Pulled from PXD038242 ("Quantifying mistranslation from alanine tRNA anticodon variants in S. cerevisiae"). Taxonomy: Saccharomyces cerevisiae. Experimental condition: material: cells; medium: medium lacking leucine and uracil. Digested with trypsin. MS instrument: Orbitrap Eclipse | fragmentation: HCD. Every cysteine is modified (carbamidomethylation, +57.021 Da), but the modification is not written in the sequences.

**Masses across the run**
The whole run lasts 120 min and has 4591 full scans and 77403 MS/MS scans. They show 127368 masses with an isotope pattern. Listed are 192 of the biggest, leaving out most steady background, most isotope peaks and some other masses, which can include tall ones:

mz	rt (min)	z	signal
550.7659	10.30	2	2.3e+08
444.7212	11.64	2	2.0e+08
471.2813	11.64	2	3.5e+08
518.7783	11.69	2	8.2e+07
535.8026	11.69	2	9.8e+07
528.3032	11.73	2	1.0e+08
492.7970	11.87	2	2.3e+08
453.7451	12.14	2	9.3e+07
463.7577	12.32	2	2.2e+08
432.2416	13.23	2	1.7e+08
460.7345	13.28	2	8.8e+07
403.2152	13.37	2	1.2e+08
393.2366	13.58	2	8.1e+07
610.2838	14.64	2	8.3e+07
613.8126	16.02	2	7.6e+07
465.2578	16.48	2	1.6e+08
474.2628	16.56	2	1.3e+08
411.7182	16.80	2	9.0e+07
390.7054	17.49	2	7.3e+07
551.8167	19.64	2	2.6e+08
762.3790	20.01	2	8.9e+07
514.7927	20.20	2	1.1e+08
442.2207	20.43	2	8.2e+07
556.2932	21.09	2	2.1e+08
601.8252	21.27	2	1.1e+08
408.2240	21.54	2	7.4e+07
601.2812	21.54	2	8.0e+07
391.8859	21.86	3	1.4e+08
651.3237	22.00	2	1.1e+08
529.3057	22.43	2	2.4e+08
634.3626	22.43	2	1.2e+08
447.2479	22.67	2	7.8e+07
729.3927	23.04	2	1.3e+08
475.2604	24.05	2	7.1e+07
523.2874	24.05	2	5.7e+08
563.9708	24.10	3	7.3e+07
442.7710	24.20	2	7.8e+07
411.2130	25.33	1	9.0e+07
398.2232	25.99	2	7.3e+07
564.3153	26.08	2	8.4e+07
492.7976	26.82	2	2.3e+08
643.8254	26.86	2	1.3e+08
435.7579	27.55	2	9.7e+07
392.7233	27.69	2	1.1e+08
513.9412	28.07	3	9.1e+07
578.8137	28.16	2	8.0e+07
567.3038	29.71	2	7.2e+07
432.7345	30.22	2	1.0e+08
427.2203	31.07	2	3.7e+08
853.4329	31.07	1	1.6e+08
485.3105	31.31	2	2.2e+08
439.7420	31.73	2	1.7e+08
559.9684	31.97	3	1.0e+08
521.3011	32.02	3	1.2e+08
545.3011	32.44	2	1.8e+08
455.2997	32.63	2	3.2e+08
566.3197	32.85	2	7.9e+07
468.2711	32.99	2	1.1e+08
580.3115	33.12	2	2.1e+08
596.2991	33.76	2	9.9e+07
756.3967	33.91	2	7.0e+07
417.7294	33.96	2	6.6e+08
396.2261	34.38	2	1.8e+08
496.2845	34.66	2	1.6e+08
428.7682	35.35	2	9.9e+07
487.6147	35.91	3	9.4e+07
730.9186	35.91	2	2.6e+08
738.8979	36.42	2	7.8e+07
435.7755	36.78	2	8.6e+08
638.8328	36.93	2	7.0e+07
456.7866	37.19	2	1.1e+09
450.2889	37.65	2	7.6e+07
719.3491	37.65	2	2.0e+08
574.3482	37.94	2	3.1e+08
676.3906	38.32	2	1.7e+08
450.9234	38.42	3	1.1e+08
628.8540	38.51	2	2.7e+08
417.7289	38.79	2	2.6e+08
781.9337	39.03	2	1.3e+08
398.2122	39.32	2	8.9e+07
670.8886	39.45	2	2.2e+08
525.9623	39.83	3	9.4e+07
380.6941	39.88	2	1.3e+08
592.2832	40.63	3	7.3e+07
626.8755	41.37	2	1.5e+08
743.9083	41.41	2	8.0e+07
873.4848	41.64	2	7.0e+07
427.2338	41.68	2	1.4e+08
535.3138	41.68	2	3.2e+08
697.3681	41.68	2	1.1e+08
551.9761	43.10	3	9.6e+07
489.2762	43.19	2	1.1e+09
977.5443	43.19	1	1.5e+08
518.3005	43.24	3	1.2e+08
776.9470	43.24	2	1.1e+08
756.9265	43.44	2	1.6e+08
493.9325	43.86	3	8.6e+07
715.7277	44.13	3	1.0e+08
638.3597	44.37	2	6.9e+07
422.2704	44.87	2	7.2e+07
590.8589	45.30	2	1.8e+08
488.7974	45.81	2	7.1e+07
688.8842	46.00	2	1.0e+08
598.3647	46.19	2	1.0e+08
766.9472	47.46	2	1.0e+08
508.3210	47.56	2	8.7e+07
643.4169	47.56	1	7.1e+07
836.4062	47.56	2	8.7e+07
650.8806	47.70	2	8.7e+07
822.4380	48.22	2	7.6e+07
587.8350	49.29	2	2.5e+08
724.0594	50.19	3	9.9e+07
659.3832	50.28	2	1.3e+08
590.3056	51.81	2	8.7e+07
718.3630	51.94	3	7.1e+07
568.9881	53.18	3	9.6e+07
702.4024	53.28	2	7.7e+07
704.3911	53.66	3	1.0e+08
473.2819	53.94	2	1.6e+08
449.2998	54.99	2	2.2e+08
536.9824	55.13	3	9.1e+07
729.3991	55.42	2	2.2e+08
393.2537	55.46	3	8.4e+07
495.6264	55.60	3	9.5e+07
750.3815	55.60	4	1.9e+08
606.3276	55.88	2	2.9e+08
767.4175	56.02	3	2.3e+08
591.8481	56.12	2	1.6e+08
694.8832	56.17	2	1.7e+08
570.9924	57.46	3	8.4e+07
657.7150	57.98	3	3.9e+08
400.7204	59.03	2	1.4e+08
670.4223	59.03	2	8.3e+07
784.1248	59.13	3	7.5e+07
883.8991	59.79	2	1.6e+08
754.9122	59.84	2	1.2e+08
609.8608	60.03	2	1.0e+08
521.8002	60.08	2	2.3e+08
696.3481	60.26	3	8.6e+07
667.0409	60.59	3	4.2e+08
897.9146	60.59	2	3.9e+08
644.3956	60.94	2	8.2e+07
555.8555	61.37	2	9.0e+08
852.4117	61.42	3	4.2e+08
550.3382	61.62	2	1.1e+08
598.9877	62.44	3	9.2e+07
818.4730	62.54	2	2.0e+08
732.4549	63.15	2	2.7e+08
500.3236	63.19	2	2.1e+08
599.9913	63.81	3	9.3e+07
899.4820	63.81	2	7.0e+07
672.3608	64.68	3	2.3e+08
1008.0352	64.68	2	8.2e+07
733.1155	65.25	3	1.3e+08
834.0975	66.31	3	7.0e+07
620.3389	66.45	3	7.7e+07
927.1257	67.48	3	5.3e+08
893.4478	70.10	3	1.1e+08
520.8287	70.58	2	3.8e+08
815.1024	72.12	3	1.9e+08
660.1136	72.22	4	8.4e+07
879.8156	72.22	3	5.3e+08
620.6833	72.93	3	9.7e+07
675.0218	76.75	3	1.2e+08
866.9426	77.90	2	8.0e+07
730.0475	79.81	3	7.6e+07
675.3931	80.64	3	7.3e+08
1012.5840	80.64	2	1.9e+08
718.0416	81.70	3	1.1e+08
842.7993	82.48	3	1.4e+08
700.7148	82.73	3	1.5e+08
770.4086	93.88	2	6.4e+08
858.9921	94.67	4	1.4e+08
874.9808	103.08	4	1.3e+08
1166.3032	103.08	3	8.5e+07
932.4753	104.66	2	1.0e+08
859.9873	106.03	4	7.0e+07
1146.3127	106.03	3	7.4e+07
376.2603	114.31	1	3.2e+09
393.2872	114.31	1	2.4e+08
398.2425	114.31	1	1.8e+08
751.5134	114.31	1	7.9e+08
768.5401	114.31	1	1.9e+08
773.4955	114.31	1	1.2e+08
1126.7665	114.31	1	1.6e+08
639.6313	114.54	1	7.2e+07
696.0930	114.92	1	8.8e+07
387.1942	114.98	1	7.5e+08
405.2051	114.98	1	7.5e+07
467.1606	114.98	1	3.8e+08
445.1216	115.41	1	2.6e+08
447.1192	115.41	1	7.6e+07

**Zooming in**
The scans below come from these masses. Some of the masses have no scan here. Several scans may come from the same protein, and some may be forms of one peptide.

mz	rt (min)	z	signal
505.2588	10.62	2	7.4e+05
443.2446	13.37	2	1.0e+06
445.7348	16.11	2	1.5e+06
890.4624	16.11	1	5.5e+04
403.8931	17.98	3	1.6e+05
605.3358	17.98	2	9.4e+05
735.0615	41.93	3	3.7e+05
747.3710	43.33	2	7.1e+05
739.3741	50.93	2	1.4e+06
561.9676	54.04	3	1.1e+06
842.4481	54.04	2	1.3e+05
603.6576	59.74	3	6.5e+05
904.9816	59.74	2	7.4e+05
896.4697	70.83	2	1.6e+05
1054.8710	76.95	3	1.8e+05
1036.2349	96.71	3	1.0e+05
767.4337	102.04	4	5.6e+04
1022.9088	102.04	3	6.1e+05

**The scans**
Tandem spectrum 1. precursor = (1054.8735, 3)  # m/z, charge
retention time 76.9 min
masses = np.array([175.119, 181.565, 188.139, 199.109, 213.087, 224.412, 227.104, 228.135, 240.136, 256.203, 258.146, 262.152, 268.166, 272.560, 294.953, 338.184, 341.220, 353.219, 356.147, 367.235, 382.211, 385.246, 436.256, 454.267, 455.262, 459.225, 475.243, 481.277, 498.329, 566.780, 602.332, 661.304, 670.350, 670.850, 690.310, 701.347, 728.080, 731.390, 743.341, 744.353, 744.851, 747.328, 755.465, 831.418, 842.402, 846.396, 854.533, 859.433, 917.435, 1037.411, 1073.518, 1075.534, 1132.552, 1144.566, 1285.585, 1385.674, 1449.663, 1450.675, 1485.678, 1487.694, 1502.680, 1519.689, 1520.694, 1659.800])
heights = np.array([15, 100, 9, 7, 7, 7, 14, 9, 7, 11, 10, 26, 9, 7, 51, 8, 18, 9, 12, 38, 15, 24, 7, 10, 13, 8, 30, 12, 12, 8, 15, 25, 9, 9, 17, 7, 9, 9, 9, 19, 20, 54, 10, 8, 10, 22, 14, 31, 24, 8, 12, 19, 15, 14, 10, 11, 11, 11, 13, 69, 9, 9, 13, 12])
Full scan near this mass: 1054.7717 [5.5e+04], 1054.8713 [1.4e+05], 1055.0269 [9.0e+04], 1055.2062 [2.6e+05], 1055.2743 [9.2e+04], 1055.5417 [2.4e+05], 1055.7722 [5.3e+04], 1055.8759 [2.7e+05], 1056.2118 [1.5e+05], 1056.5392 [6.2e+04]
Fragment ions: no ion series assigned
Best candidate: no reliable match

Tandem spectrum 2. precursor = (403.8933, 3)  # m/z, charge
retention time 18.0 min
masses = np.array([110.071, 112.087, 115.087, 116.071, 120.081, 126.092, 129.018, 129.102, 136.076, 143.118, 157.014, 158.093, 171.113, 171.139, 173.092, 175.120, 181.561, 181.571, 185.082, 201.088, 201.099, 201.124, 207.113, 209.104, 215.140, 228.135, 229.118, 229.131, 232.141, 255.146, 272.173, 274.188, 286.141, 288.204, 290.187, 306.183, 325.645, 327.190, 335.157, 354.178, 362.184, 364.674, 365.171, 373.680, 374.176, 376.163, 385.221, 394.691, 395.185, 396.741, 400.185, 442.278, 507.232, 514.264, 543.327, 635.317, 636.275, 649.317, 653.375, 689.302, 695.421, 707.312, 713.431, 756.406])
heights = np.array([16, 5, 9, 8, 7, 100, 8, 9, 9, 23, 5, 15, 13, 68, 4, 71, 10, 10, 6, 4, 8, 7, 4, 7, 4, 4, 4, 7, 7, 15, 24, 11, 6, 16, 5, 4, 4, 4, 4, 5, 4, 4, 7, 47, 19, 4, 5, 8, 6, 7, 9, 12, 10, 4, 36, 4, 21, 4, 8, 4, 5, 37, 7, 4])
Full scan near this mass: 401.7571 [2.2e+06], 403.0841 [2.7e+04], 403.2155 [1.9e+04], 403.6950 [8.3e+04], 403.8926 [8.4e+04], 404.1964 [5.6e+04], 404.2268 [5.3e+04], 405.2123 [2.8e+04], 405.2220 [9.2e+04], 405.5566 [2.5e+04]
Fragment ions: imm. R-NH3 at 112.087; imm. K(ac)-NH3 at 126.092; a1 at 143.118; y1-NH3 at 158.093; y1 at 175.120; y2-NH3 at 255.146; y2 at 272.173; b2 at 286.141; y6-H2O 2+ at 396.741; b4 at 400.185; y3 at 442.278; y4 at 543.327; y5-H2O at 695.421; y5 at 713.431
Best candidate: K(+42.01)DGGPK(+42.01)TK(+42.01)PR (confidence 75%); (+42.01)-KDGGPK(+42.01)TK(+42.01)PR (confidence 10%); another sequence or form (confidence 15%)
Too few site-determining ions to place the modification firmly.
Protein: COPII coat assembly protein SEC16 (SEC16, P48415)

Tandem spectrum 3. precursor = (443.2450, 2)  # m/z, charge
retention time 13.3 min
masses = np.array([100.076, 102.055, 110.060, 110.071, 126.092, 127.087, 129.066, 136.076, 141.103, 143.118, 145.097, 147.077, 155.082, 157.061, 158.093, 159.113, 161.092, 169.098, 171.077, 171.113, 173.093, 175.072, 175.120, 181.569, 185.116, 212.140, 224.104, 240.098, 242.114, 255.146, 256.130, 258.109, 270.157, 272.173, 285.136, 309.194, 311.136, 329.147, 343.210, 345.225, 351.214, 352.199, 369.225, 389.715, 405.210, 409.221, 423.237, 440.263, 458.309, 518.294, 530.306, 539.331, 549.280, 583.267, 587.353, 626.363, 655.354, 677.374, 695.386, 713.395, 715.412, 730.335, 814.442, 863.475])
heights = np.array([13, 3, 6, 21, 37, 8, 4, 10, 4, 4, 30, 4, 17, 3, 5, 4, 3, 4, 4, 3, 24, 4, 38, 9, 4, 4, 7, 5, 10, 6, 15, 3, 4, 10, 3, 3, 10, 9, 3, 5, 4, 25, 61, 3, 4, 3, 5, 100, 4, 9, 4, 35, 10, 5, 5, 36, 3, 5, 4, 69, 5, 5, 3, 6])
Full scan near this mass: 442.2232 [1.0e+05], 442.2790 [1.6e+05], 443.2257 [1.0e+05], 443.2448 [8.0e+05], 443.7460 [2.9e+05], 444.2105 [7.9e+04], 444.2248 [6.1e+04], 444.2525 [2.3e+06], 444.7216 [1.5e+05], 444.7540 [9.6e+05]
Fragment ions: internal-AP-CO at 141.103; internal-VA-CO at 143.118; a2 at 145.097; internal-SS-CO at 147.077; b2-H2O at 155.082; internal-SS-H2O at 157.061; y1-NH3 at 158.093; internal-AP at 169.098; internal-VA at 171.113; b2 at 173.093; internal-SS at 175.072; y1 at 175.120; b3-H2O at 242.114; y2-NH3 at 255.146; y2 at 272.173; b4-H2O at 329.147; y3-H2O at 351.214; y3-NH3 at 352.199; y3 at 369.225; y4-NH3 at 423.237; y4 at 440.263; y5 at 539.331; y6 at 626.363; y7-H2O at 695.386; y7 at 713.395; y8 at 814.442
Best candidate: ATSSVAPPR (confidence 99%)
Protein: COPII coat assembly protein SEC16 (SEC16, P48415)

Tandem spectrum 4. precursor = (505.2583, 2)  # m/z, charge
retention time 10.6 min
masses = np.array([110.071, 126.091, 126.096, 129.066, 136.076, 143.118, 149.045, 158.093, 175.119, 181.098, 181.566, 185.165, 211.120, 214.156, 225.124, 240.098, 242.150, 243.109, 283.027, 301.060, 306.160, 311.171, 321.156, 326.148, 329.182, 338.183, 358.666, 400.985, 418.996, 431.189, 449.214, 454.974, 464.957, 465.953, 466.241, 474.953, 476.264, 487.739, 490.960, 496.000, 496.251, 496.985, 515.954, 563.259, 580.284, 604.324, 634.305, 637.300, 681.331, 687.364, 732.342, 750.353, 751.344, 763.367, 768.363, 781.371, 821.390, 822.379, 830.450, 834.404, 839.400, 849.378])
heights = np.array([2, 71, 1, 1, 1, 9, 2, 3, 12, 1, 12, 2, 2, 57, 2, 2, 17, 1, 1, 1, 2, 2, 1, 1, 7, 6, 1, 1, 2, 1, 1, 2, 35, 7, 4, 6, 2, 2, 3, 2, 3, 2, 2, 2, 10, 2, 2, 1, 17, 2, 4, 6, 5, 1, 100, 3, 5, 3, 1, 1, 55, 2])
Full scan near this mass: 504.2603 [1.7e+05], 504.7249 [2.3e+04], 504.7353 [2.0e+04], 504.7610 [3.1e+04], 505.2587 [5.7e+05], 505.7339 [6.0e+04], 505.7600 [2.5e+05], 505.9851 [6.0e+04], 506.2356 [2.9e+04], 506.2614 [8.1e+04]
Fragment ions: imm. K(ac)-NH3 at 126.091; imm. Y at 136.076; a1 at 143.118; y1-NH3 at 158.093; y1 at 175.119; a2 at 214.156; b2-NH3 at 225.124; b2 at 242.150; internal-NQ at 243.109; b3-H2O at 311.171; y2-NH3 at 321.156; b3 at 329.182; y2 at 338.183; internal-STNQ at 431.189; y3-NH3 at 449.214; y3 at 466.241; parent-H2O 2+ at 496.251; y4-NH3 at 563.259; y4 at 580.284; y5 at 681.331; y6-H2O at 750.353; y6-NH3 at 751.344; y6 at 768.363; y7-H2O at 821.390; y7-NH3 at 822.379; y7 at 839.400
Best candidate: K(+42.01)ASTNQYR (confidence 98%)
Protein: COPII coat assembly protein SEC16 (SEC16, P48415)

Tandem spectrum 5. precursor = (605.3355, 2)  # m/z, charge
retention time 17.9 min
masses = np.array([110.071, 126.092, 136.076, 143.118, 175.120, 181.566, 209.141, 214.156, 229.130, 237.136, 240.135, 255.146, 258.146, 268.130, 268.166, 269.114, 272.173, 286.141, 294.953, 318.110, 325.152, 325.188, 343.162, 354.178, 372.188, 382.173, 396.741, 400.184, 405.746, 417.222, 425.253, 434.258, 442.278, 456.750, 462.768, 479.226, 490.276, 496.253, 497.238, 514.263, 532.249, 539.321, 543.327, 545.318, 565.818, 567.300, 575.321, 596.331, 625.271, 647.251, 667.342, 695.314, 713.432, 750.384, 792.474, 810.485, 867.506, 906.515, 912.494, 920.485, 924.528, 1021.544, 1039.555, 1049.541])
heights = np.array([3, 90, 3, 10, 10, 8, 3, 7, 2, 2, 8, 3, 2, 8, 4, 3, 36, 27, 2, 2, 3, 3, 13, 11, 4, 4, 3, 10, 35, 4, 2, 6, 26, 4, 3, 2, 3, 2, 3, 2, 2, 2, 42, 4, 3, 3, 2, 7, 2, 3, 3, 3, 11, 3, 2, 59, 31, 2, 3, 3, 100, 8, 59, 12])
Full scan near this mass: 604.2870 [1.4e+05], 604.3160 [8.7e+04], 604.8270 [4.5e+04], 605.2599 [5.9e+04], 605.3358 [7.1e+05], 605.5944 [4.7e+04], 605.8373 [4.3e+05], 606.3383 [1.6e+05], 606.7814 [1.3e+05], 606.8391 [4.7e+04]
Fragment ions: imm. K(ac)-NH3 at 126.092; a1 at 143.118; y1 at 175.120; y2-NH3 at 255.146; a2 at 258.146; b2-H2O at 268.130; internal-PK(+42.01) at 268.166; b2-NH3 at 269.114; y2 at 272.173; b2 at 286.141; b3-H2O at 325.152; internal-GPK(+42.01) at 325.188; b3 at 343.162; a4 at 372.188; b4-H2O at 382.173; y6-H2O 2+ at 396.741; b4 at 400.184; y6 2+ at 405.746; y3-NH3 at 425.253; y7 2+ at 434.258; y3 at 442.278; y8 2+ at 462.768; b5-H2O at 479.226; b5 at 497.238; internal-PK(+42.01)TK(+42.01) at 539.321; y4 at 543.327; parent-H2O 2+ at 596.331; b6 at 667.342; y5 at 713.432; b7-H2O at 750.384; y6-H2O at 792.474; y6 at 810.485; y7 at 867.506; y8-H2O at 906.515; b8-H2O at 920.485; y8 at 924.528; y9-H2O at 1021.544; y9 at 1039.555
Best candidate: K(+42.01)DGGPK(+42.01)TK(+42.01)PR (confidence 90%)
Protein: COPII coat assembly protein SEC16 (SEC16, P48415)

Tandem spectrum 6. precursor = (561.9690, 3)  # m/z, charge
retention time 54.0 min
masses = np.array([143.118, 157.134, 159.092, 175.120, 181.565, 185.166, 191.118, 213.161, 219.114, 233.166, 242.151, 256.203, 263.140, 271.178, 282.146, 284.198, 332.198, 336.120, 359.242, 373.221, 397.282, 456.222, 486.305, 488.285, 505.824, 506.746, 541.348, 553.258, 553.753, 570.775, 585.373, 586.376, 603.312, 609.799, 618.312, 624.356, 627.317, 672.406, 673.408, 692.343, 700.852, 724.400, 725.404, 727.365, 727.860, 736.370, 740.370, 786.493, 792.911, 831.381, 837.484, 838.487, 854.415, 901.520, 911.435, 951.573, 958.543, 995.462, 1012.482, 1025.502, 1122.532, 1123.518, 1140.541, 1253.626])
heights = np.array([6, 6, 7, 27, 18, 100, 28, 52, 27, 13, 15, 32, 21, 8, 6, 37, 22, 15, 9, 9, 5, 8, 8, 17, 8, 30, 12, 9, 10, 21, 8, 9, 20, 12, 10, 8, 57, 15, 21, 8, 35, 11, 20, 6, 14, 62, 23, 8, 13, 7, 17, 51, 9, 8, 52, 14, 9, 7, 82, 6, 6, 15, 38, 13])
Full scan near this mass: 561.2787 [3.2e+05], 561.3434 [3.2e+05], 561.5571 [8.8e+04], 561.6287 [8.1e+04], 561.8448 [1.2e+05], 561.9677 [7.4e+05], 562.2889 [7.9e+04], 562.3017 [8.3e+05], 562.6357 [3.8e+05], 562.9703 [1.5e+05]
Fragment ions: y1 at 175.120; a2 at 185.166; internal-AF-CO at 191.118; b2 at 213.161; internal-AF at 219.114; internal-LQ at 242.151; a3 at 256.203; y2-NH3 at 271.178; b3 at 284.198; internal-LAF at 332.198; y3 at 359.242; y8 2+ at 456.222; y4 at 488.285; y9 2+ at 506.746; y10 2+ at 570.775; y5 at 603.312; y11-H2O 2+ at 618.312; y11 2+ at 627.317; b6 at 672.406; y12-NH3 2+ at 692.343; y12 2+ at 700.852; y13-H2O 2+ at 727.365; y13-NH3 2+ at 727.860; y13 2+ at 736.370; y6 at 740.370; y14 2+ at 792.911; y7 at 854.415; y8 at 911.435; y9-NH3 at 995.462; y9 at 1012.482; y10-H2O at 1122.532; y10-NH3 at 1123.518; y10 at 1140.541; y11 at 1253.626
Best candidate: VLAFLQTGNHDEALR (confidence 99%)
Protein: COPII coat assembly protein SEC16 (SEC16, P48415)

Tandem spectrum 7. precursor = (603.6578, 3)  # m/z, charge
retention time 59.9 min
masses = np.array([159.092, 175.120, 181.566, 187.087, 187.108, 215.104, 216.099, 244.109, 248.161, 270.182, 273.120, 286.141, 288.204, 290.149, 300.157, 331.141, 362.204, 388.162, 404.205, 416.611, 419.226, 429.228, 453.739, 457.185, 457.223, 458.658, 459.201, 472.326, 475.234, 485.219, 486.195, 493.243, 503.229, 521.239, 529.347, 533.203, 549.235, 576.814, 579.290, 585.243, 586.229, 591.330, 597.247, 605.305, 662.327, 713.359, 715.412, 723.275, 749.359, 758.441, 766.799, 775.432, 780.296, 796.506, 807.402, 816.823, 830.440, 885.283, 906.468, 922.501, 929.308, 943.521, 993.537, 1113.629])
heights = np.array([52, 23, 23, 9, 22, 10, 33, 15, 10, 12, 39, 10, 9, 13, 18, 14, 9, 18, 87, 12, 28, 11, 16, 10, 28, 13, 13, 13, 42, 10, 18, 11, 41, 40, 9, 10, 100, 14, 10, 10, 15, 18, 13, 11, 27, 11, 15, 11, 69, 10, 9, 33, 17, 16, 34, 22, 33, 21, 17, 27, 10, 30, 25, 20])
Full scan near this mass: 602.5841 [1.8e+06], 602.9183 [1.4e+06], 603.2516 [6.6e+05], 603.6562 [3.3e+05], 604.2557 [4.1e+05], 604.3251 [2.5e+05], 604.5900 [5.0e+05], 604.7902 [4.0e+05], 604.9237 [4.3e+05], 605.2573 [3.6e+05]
Fragment ions: y1 at 175.120; y2 at 288.204; y4 at 472.326; b4 at 486.195; y6 at 715.412; y7 at 830.440; y8 at 943.521; y9 at 1113.629
Best candidate: QENNPIK(+42.01)IDNEALLR (confidence 90%)
Protein: COPII coat assembly protein SEC16 (SEC16, P48415)

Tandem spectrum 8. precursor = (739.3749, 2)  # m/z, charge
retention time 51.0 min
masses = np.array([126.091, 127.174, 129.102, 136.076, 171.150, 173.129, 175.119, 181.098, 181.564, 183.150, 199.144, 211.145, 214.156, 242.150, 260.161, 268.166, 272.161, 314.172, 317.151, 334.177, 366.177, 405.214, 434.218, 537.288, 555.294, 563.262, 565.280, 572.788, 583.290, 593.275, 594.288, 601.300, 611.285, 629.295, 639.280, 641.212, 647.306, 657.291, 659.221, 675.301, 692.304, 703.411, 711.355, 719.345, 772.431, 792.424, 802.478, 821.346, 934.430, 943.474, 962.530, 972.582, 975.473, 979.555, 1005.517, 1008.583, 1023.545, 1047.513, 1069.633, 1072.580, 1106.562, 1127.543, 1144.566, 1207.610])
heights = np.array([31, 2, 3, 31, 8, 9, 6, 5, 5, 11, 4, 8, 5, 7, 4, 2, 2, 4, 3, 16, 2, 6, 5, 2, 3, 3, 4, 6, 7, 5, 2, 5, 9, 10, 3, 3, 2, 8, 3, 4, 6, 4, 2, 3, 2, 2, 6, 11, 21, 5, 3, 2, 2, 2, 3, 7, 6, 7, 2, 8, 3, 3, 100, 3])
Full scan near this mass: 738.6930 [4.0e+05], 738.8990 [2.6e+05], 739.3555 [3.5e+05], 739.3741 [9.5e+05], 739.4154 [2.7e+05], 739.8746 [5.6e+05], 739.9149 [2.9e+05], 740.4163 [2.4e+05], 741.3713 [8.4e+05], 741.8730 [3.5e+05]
Fragment ions: imm. K(ac)-NH3 at 126.091; imm. Y at 136.076; y1 at 175.119; internal-PI-CO at 183.150; internal-PI at 211.145; internal-K(+42.01)P at 268.166; b2-NH3 at 317.151; b2 at 334.177; y4 at 434.218; y5 at 563.262; y10 2+ at 572.788; y6 at 692.304; internal-PIIEEE at 711.355; y7 at 821.346; y8 at 934.430; y9 at 1047.513; y10-NH3 at 1127.543; y10 at 1144.566
Best candidate: YK(+42.01)PIIEEEAGMR (confidence 98%)
Protein: COPII coat assembly protein SEC16 (SEC16, P48415)

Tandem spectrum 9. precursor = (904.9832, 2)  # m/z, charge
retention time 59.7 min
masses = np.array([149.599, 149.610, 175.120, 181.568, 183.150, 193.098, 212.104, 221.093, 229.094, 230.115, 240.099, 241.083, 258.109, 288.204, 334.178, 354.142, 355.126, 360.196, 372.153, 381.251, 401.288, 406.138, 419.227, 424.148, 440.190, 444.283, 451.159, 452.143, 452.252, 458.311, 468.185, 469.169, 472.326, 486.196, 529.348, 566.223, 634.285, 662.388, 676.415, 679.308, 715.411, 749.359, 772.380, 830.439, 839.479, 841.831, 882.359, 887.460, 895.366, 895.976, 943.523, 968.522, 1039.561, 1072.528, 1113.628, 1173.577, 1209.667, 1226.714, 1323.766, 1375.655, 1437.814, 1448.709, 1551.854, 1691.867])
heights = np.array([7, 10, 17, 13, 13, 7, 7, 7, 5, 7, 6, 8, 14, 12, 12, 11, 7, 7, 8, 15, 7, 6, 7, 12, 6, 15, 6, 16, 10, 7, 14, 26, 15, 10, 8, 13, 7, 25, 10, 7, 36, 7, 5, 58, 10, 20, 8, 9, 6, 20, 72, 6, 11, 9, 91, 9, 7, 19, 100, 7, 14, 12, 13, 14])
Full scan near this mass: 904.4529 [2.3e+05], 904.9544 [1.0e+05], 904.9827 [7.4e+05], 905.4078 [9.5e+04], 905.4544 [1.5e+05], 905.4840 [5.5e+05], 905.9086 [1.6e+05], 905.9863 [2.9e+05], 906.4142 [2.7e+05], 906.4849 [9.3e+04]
Same neutral mass as scan 7, in a different charge state and at about the same time. The peaks in common include scan 7's b4, y1, y2, y4, y6, y7, y8 and y9.
Fragment ions: y1 at 175.120; internal-NP at 212.104; internal-NN at 229.094; a2 at 230.115; b2-H2O at 240.099; b2-NH3 at 241.083; b2 at 258.109; y2 at 288.204; b3-H2O at 354.142; b3-NH3 at 355.126; b3 at 372.153; internal-PIK(+42.01) at 381.251; y3 at 401.288; b4-H2O at 468.185; b4-NH3 at 469.169; y4 at 472.326; b4 at 486.196; b5-NH3 at 566.223; y11 2+ at 662.388; b6-NH3 at 679.308; y6 at 715.411; y7 at 830.439; parent-H2O 2+ at 895.976; y8 at 943.523; y9 at 1113.628; y10 at 1226.714; y11 at 1323.766; y12 at 1437.814; y13 at 1551.854
Best candidate: QENNPIK(+42.01)IDNEALLR (confidence 99%)
Protein: COPII coat assembly protein SEC16 (SEC16, P48415)

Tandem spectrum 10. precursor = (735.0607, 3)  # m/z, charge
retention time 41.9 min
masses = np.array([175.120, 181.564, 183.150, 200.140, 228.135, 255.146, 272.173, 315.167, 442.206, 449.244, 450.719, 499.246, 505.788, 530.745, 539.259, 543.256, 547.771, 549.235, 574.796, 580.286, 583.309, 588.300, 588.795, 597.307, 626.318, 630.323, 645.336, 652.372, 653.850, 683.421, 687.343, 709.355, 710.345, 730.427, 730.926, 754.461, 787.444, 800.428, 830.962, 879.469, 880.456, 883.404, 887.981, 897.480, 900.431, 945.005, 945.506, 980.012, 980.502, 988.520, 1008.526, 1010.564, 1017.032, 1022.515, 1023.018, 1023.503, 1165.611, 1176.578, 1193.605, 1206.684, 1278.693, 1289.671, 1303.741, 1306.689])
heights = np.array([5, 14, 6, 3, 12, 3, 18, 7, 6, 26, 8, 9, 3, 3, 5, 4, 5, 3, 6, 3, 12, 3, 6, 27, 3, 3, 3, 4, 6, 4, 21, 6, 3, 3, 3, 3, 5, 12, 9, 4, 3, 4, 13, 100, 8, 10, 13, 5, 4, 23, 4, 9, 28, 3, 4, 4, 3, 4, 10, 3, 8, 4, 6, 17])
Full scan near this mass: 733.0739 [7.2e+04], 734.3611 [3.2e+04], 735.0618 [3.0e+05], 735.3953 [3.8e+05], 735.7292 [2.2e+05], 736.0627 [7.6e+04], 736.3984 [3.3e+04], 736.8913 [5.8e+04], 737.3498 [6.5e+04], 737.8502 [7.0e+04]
Fragment ions: y1 at 175.120; a2 at 200.140; b2 at 228.135; y2-NH3 at 255.146; y2 at 272.173; b3 at 315.167; b8-NH3 2+ at 442.206; y8 2+ at 449.244; b8 2+ at 450.719; b9 2+ at 499.246; y9 2+ at 505.788; b10-NH3 2+ at 539.259; b5 at 543.256; b10 2+ at 547.771; b11-H2O 2+ at 588.300; b11-NH3 2+ at 588.795; b11 2+ at 597.307; internal-PLGTQE at 626.318; y5 at 630.323; b12-NH3 2+ at 645.336; y12 2+ at 652.372; b12 2+ at 653.850; y6 at 687.343; y13 2+ at 730.427; y13 2+ M+1 at 730.926; y14 2+ at 787.444; y7 at 800.428; y15 2+ at 830.962; y8-H2O at 879.469; y8-NH3 at 880.456; b8-NH3 at 883.404; y16 2+ at 887.981; y8 at 897.480; b8 at 900.431; y17 2+ at 945.005; y17 2+ M+1 at 945.506; y18-NH3 2+ at 980.012; y18 2+ at 988.520; y19-NH3 2+ at 1008.526; y9 at 1010.564; y19 2+ at 1017.032; a11 at 1165.611; b11-NH3 at 1176.578; b11 at 1193.605; y11 at 1206.684; a12 at 1278.693; b12-NH3 at 1289.671; y12 at 1303.741; b12 at 1306.689
Best candidate: K(+42.01)GSNNSNRPPVIPLGTQEPR (confidence 75%); (+42.01)-KGSNNSNRPPVIPLGTQEPR (confidence 25%)
Too few site-determining ions to place the modification firmly.
Protein: COPII coat assembly protein SEC16 (SEC16, P48415)

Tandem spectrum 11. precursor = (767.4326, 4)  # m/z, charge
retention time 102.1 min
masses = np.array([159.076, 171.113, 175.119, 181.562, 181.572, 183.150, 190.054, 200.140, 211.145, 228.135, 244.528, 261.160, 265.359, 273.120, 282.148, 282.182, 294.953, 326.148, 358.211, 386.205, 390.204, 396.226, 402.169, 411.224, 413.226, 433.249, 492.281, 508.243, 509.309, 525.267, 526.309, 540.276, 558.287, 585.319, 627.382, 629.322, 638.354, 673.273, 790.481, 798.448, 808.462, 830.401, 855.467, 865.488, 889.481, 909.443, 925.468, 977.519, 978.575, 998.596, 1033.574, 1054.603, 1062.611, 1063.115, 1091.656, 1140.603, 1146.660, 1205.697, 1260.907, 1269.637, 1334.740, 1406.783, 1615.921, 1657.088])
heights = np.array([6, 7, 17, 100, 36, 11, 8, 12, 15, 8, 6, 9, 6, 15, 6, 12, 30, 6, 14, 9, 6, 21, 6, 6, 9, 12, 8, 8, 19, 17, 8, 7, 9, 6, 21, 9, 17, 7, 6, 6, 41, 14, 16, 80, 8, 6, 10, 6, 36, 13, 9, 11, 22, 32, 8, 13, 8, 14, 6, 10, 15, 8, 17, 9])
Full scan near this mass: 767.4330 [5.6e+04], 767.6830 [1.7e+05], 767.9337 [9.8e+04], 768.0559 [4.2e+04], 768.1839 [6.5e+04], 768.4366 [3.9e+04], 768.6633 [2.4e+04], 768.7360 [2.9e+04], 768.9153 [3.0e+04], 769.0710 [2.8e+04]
Fragment ions: b2 at 159.076; y1 at 175.119; b3 at 273.120; internal-PLA at 282.182; a4 at 358.211; b4 at 386.205; internal-PLAN at 396.226; internal-PLAE at 411.224; y3 at 413.226; y7 2+ at 433.249; internal-PLANL at 509.309; internal-PLAEN at 525.267; y4 at 526.309; b6-H2O at 540.276; b6 at 558.287; b7 at 629.322; internal-PLAENI at 638.354; y14 2+ at 808.462; b9 at 830.401; y7 at 865.488; b10-H2O at 925.468; y8 at 978.575; y19 2+ at 1062.611; y19 2+ M+1 at 1063.115; y9 at 1091.656; y10 at 1205.697; y11 at 1334.740; y14 at 1615.921
Best candidate: ASNITAANSLPLANLPLAENILPEIITHR (confidence 99%)
Protein: COPII coat assembly protein SEC16 (SEC16, P48415)

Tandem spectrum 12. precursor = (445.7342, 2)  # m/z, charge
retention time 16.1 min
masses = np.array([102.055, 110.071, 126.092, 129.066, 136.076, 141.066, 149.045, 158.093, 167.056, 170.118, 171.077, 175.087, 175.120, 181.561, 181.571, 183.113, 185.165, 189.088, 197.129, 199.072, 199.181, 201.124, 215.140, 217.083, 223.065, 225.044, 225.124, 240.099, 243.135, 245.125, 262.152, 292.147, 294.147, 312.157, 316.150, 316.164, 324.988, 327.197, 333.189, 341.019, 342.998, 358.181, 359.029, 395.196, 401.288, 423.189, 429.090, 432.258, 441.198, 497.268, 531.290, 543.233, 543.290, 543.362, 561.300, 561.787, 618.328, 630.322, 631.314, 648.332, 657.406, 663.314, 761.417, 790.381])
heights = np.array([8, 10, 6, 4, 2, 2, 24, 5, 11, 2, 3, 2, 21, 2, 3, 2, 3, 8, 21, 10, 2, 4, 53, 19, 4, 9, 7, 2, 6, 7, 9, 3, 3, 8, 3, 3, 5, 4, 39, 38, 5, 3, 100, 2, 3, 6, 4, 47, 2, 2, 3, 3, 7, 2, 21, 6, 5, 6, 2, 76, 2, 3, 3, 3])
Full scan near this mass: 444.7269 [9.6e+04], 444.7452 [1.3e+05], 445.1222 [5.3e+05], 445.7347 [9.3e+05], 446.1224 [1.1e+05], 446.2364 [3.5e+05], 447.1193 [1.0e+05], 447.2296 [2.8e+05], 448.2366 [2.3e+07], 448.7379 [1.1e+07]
Fragment ions: a1 at 102.055; y1-NH3 at 158.093; y1 at 175.120; internal-LS-H2O at 183.113; internal-SE-CO at 189.088; internal-SE-H2O at 199.072; internal-LS at 201.124; a2 at 215.140; internal-SE at 217.083; b2-H2O at 225.124; b2 at 243.135; y2-NH3 at 245.125; y2 at 262.152; b3-H2O at 312.157; internal-SEV at 316.150; y3-NH3 at 316.164; y3 at 333.189; y4 at 432.258; b4-H2O at 441.198; y5-H2O at 543.290; y5 at 561.300; y6-H2O at 630.322; y6 at 648.332; y7 at 761.417
Best candidate: ELSEVASR (confidence 99%)
Protein: COPII coat assembly protein SEC16 (SEC16, P48415)
Likely interfering peptide: HGQGYHNAAILR (3+, m/z 446.23): y3 at 401.288; b5 at 543.233; y5 at 543.362; y6 at 657.406

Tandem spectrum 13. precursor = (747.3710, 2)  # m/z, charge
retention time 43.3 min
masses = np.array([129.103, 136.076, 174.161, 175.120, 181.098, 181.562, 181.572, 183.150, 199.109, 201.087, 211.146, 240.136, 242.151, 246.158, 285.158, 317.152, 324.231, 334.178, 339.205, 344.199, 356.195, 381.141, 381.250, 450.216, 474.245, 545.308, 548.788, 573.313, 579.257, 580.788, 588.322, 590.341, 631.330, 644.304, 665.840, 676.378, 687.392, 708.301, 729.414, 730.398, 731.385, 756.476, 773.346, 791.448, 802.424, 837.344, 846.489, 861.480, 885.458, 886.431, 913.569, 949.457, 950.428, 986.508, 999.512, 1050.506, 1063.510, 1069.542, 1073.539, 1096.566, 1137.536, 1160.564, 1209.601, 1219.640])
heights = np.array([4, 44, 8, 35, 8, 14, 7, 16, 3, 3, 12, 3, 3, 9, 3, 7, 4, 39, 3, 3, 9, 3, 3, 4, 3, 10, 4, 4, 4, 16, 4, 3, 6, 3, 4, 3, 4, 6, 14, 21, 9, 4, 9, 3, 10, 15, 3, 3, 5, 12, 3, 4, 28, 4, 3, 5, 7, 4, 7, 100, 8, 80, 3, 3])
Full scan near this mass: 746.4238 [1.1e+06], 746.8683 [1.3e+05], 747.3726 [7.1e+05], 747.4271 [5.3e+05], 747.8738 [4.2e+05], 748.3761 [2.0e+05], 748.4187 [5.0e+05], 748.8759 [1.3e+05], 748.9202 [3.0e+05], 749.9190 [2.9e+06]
Compared with scan 8, this peptide measures about 15.99 Da heavier. Shared peaks include that scan's b2 and y1. Shifted by that mass: that scan's y4 to 450.216, y5 to 579.257, y6 to 708.301, y7 to 837.344, y8 to 950.428.
Fragment ions: imm. Y at 136.076; y1 at 175.120; internal-PI-CO at 183.150; internal-EA at 201.087; internal-PI at 211.146; b2-NH3 at 317.152; internal-PII at 324.231; b2 at 334.178; internal-K(+42.01)PI at 381.250; y4 at 450.216; y10-CH4SO 2+ at 548.788; y5 at 579.257; y10 2+ at 580.788; y6-CH4SO at 644.304; y11 2+ at 665.840; y6 at 708.301; y7-CH4SO at 773.346; y7 at 837.344; y8-CH4SO at 886.431; y8 at 950.428; y9-CH4SO at 999.512; y9 at 1063.510; y10-CH4SO at 1096.566; y10 at 1160.564
Best candidate: YK(+42.01)PIIEEEAGM(+15.99)R (confidence 98%)
Protein: COPII coat assembly protein SEC16 (SEC16, P48415)

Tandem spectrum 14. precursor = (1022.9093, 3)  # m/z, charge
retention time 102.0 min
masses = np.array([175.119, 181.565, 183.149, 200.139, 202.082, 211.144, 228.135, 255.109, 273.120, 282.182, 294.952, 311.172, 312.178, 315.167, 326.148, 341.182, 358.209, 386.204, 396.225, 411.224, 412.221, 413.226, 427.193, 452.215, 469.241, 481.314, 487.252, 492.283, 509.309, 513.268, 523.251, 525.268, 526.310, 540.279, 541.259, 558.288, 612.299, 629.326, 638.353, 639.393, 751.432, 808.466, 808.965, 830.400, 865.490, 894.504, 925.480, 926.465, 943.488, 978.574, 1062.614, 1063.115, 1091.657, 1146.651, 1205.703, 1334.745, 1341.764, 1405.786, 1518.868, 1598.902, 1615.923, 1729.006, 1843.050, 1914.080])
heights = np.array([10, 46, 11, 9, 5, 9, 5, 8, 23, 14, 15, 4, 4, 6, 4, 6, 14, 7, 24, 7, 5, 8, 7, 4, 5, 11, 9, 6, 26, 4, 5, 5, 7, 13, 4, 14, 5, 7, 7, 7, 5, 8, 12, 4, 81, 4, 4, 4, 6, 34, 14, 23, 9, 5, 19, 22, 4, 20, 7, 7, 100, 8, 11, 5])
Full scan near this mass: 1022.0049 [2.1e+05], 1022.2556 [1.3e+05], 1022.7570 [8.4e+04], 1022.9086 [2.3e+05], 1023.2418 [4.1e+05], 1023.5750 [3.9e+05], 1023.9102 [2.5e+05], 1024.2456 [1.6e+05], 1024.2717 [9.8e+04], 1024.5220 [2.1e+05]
The same neutral mass as scan 11, at another charge and at about the same time. Shared peaks include that scan's y7, y8, y9, y10, y11, y14, y14 2+ and y19 2+.
Fragment ions: y1 at 175.119; internal-LP-CO at 183.149; internal-NI-CO at 200.139; internal-SN at 202.082; internal-LP at 211.144; internal-NI at 228.135; b3-H2O at 255.109; b3 at 273.120; internal-PLA at 282.182; y2 at 312.178; internal-SNI at 315.167; a4 at 358.209; b4 at 386.204; internal-PLAN at 396.225; internal-PLAE at 411.224; internal-NSLP at 412.221; y3 at 413.226; b5-H2O at 469.241; b5 at 487.252; internal-PLANL at 509.309; internal-PLAEN at 525.268; y4 at 526.310; b6-H2O at 540.279; b6-NH3 at 541.259; b6 at 558.288; b7-NH3 at 612.299; b7 at 629.326; internal-PLAENI at 638.353; y5 at 639.393; y14 2+ at 808.466; y14 2+ M+1 at 808.965; b9 at 830.400; y7 at 865.490; b10-H2O at 925.480; b10-NH3 at 926.465; b10 at 943.488; y8 at 978.574; y19 2+ at 1062.614; y19 2+ M+1 at 1063.115; y9 at 1091.657; y10 at 1205.703; y11 at 1334.745; y12 at 1405.786; y13 at 1518.868; y14-NH3 at 1598.902; y14 at 1615.923; y15 at 1729.006; y16 at 1843.050; y17 at 1914.080
Best candidate: ASNITAANSLPLANLPLAENILPEIITHR (confidence 99%)
Protein: COPII coat assembly protein SEC16 (SEC16, P48415)

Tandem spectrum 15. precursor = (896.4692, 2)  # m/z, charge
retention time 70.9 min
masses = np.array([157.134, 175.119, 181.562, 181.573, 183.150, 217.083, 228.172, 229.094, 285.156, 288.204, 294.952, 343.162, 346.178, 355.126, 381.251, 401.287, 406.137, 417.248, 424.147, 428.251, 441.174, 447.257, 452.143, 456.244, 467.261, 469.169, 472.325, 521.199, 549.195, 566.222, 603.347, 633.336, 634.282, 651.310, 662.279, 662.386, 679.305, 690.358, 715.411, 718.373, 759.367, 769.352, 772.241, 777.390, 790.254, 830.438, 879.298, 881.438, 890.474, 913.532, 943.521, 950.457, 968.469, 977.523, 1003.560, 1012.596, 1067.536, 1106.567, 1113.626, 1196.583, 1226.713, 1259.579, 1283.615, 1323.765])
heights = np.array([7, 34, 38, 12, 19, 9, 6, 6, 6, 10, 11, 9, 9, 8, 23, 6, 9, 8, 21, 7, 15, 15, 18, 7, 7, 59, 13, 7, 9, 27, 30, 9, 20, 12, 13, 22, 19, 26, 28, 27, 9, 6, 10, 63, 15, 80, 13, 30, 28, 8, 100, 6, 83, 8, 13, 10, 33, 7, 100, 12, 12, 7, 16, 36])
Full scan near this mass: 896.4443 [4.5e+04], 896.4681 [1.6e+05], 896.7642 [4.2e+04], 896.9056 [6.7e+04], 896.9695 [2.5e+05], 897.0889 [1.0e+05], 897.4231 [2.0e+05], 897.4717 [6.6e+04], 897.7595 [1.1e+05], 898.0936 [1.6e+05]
Relative to scan 7, this peptide measures about 17.03 Da lighter. Shared peaks include scan 7's y1, y2, y4, y6, y7, y8 and y9. Moved by the same mass: that scan's b4 to 469.169.
Fragment ions: y1 at 175.119; internal-NN at 229.094; y2 at 288.204; internal-IDN at 343.162; b3 at 355.126; internal-PIK(+42.01) at 381.251; y3 at 401.287; a4 at 441.174; b4-NH3 at 452.143; b4 at 469.169; y4 at 472.325; b5-NH3 at 549.195; b5 at 566.222; a6 at 651.310; b6-NH3 at 662.279; y11 2+ at 662.386; b6 at 679.305; y6 at 715.411; y7 at 830.438; y8 at 943.521; y9 at 1113.626; y10 at 1226.713; y11 at 1323.765
Best candidate: (-17.03)-QENNPIK(+42.01)IDNEALLR (confidence 99%)
Protein: COPII coat assembly protein SEC16 (SEC16, P48415)

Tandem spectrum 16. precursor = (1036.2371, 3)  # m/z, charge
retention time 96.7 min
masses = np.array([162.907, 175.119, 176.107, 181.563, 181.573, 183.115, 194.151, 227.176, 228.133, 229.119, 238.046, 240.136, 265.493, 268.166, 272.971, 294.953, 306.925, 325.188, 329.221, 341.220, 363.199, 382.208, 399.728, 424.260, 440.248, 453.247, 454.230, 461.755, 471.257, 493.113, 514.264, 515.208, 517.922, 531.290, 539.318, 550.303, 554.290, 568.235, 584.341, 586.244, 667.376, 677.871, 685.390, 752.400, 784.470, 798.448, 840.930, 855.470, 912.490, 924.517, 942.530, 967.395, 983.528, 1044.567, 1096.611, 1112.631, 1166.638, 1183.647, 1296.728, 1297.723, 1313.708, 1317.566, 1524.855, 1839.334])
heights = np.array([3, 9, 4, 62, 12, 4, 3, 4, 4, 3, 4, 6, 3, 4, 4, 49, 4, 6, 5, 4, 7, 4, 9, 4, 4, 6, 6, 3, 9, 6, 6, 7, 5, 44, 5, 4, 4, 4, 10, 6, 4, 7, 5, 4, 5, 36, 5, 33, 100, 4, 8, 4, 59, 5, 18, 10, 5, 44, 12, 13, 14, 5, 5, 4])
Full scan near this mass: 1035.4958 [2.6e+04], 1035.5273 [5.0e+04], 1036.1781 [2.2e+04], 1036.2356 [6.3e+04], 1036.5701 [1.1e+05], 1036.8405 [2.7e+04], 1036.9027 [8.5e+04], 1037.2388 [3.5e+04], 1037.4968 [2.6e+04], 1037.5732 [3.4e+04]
Fragment ions: y1 at 175.119; b2-H2O at 183.115; internal-LL at 227.176; internal-NL at 228.133; internal-LD at 229.119; b3-H2O at 240.136; internal-PK(+42.01) at 268.166; internal-GPK(+42.01) at 325.188; internal-K(+42.01)K(+42.01) at 341.220; y3 at 363.199; internal-GGPK(+42.01) at 382.208; y7 2+ at 399.728; b5-H2O at 453.247; b5-NH3 at 454.230; b5 at 471.257; y5-NH3 at 514.264; y5 at 531.290; b6 at 584.341; b7-H2O at 667.376; b13 2+ at 677.871; b7 at 685.390; y7 at 798.448; b16-NH3 2+ at 840.930; y8 at 855.470; y9 at 912.490; b9-H2O at 924.517; b9 at 942.530; y10 at 983.528; y11 at 1096.611; b10 at 1112.631; b11-NH3 at 1166.638; y13 at 1296.728; b12 at 1297.723
Best candidate: ISGVNLTSK(+42.01)K(+42.01)ANGLDDLLSLAGGPK(+42.01)PASTR (confidence 90%)
Protein: COPII coat assembly protein SEC16 (SEC16, P48415)

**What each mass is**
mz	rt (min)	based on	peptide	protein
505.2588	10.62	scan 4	K(+42.01)ASTNQYR	SEC16
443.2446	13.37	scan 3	ATSSVAPPR	SEC16
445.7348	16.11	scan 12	ELSEVASR	SEC16
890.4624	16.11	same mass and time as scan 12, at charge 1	ELSEVASR	SEC16
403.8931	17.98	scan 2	K(+42.01)DGGPK(+42.01)TK(+42.01)PR (site uncertain)	SEC16
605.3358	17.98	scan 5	K(+42.01)DGGPK(+42.01)TK(+42.01)PR	SEC16
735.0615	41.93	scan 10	K(+42.01)GSNNSNRPPVIPLGTQEPR (site uncertain)	SEC16
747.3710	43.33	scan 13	YK(+42.01)PIIEEEAGM(+15.99)R	SEC16
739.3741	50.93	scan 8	YK(+42.01)PIIEEEAGMR	SEC16
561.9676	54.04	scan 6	VLAFLQTGNHDEALR	SEC16
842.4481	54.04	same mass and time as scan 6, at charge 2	VLAFLQTGNHDEALR	SEC16
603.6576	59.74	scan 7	QENNPIK(+42.01)IDNEALLR	SEC16
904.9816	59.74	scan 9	QENNPIK(+42.01)IDNEALLR	SEC16
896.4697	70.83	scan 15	(-17.03)-QENNPIK(+42.01)IDNEALLR	SEC16
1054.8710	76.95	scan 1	unknown	-
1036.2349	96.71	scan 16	ISGVNLTSK(+42.01)K(+42.01)ANGLDDLLSLAGGPK(+42.01)PASTR	SEC16
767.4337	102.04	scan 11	ASNITAANSLPLANLPLAENILPEIITHR	SEC16
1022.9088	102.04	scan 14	ASNITAANSLPLANLPLAENILPEIITHR	SEC16

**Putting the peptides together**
- Scans 2, 3, 4, 5, 6, 7, 8, 9, 10, 11, 12, 13, 14, 15 and 16: 10 peptides of COPII coat assembly protein SEC16 (SEC16, P48415). These scans cover residues 556-567, 676-695, 938-990, 1136-1150, 1381-1388, 1959-1966, 2087-2096 and 2149-2178 of its 2195 residues.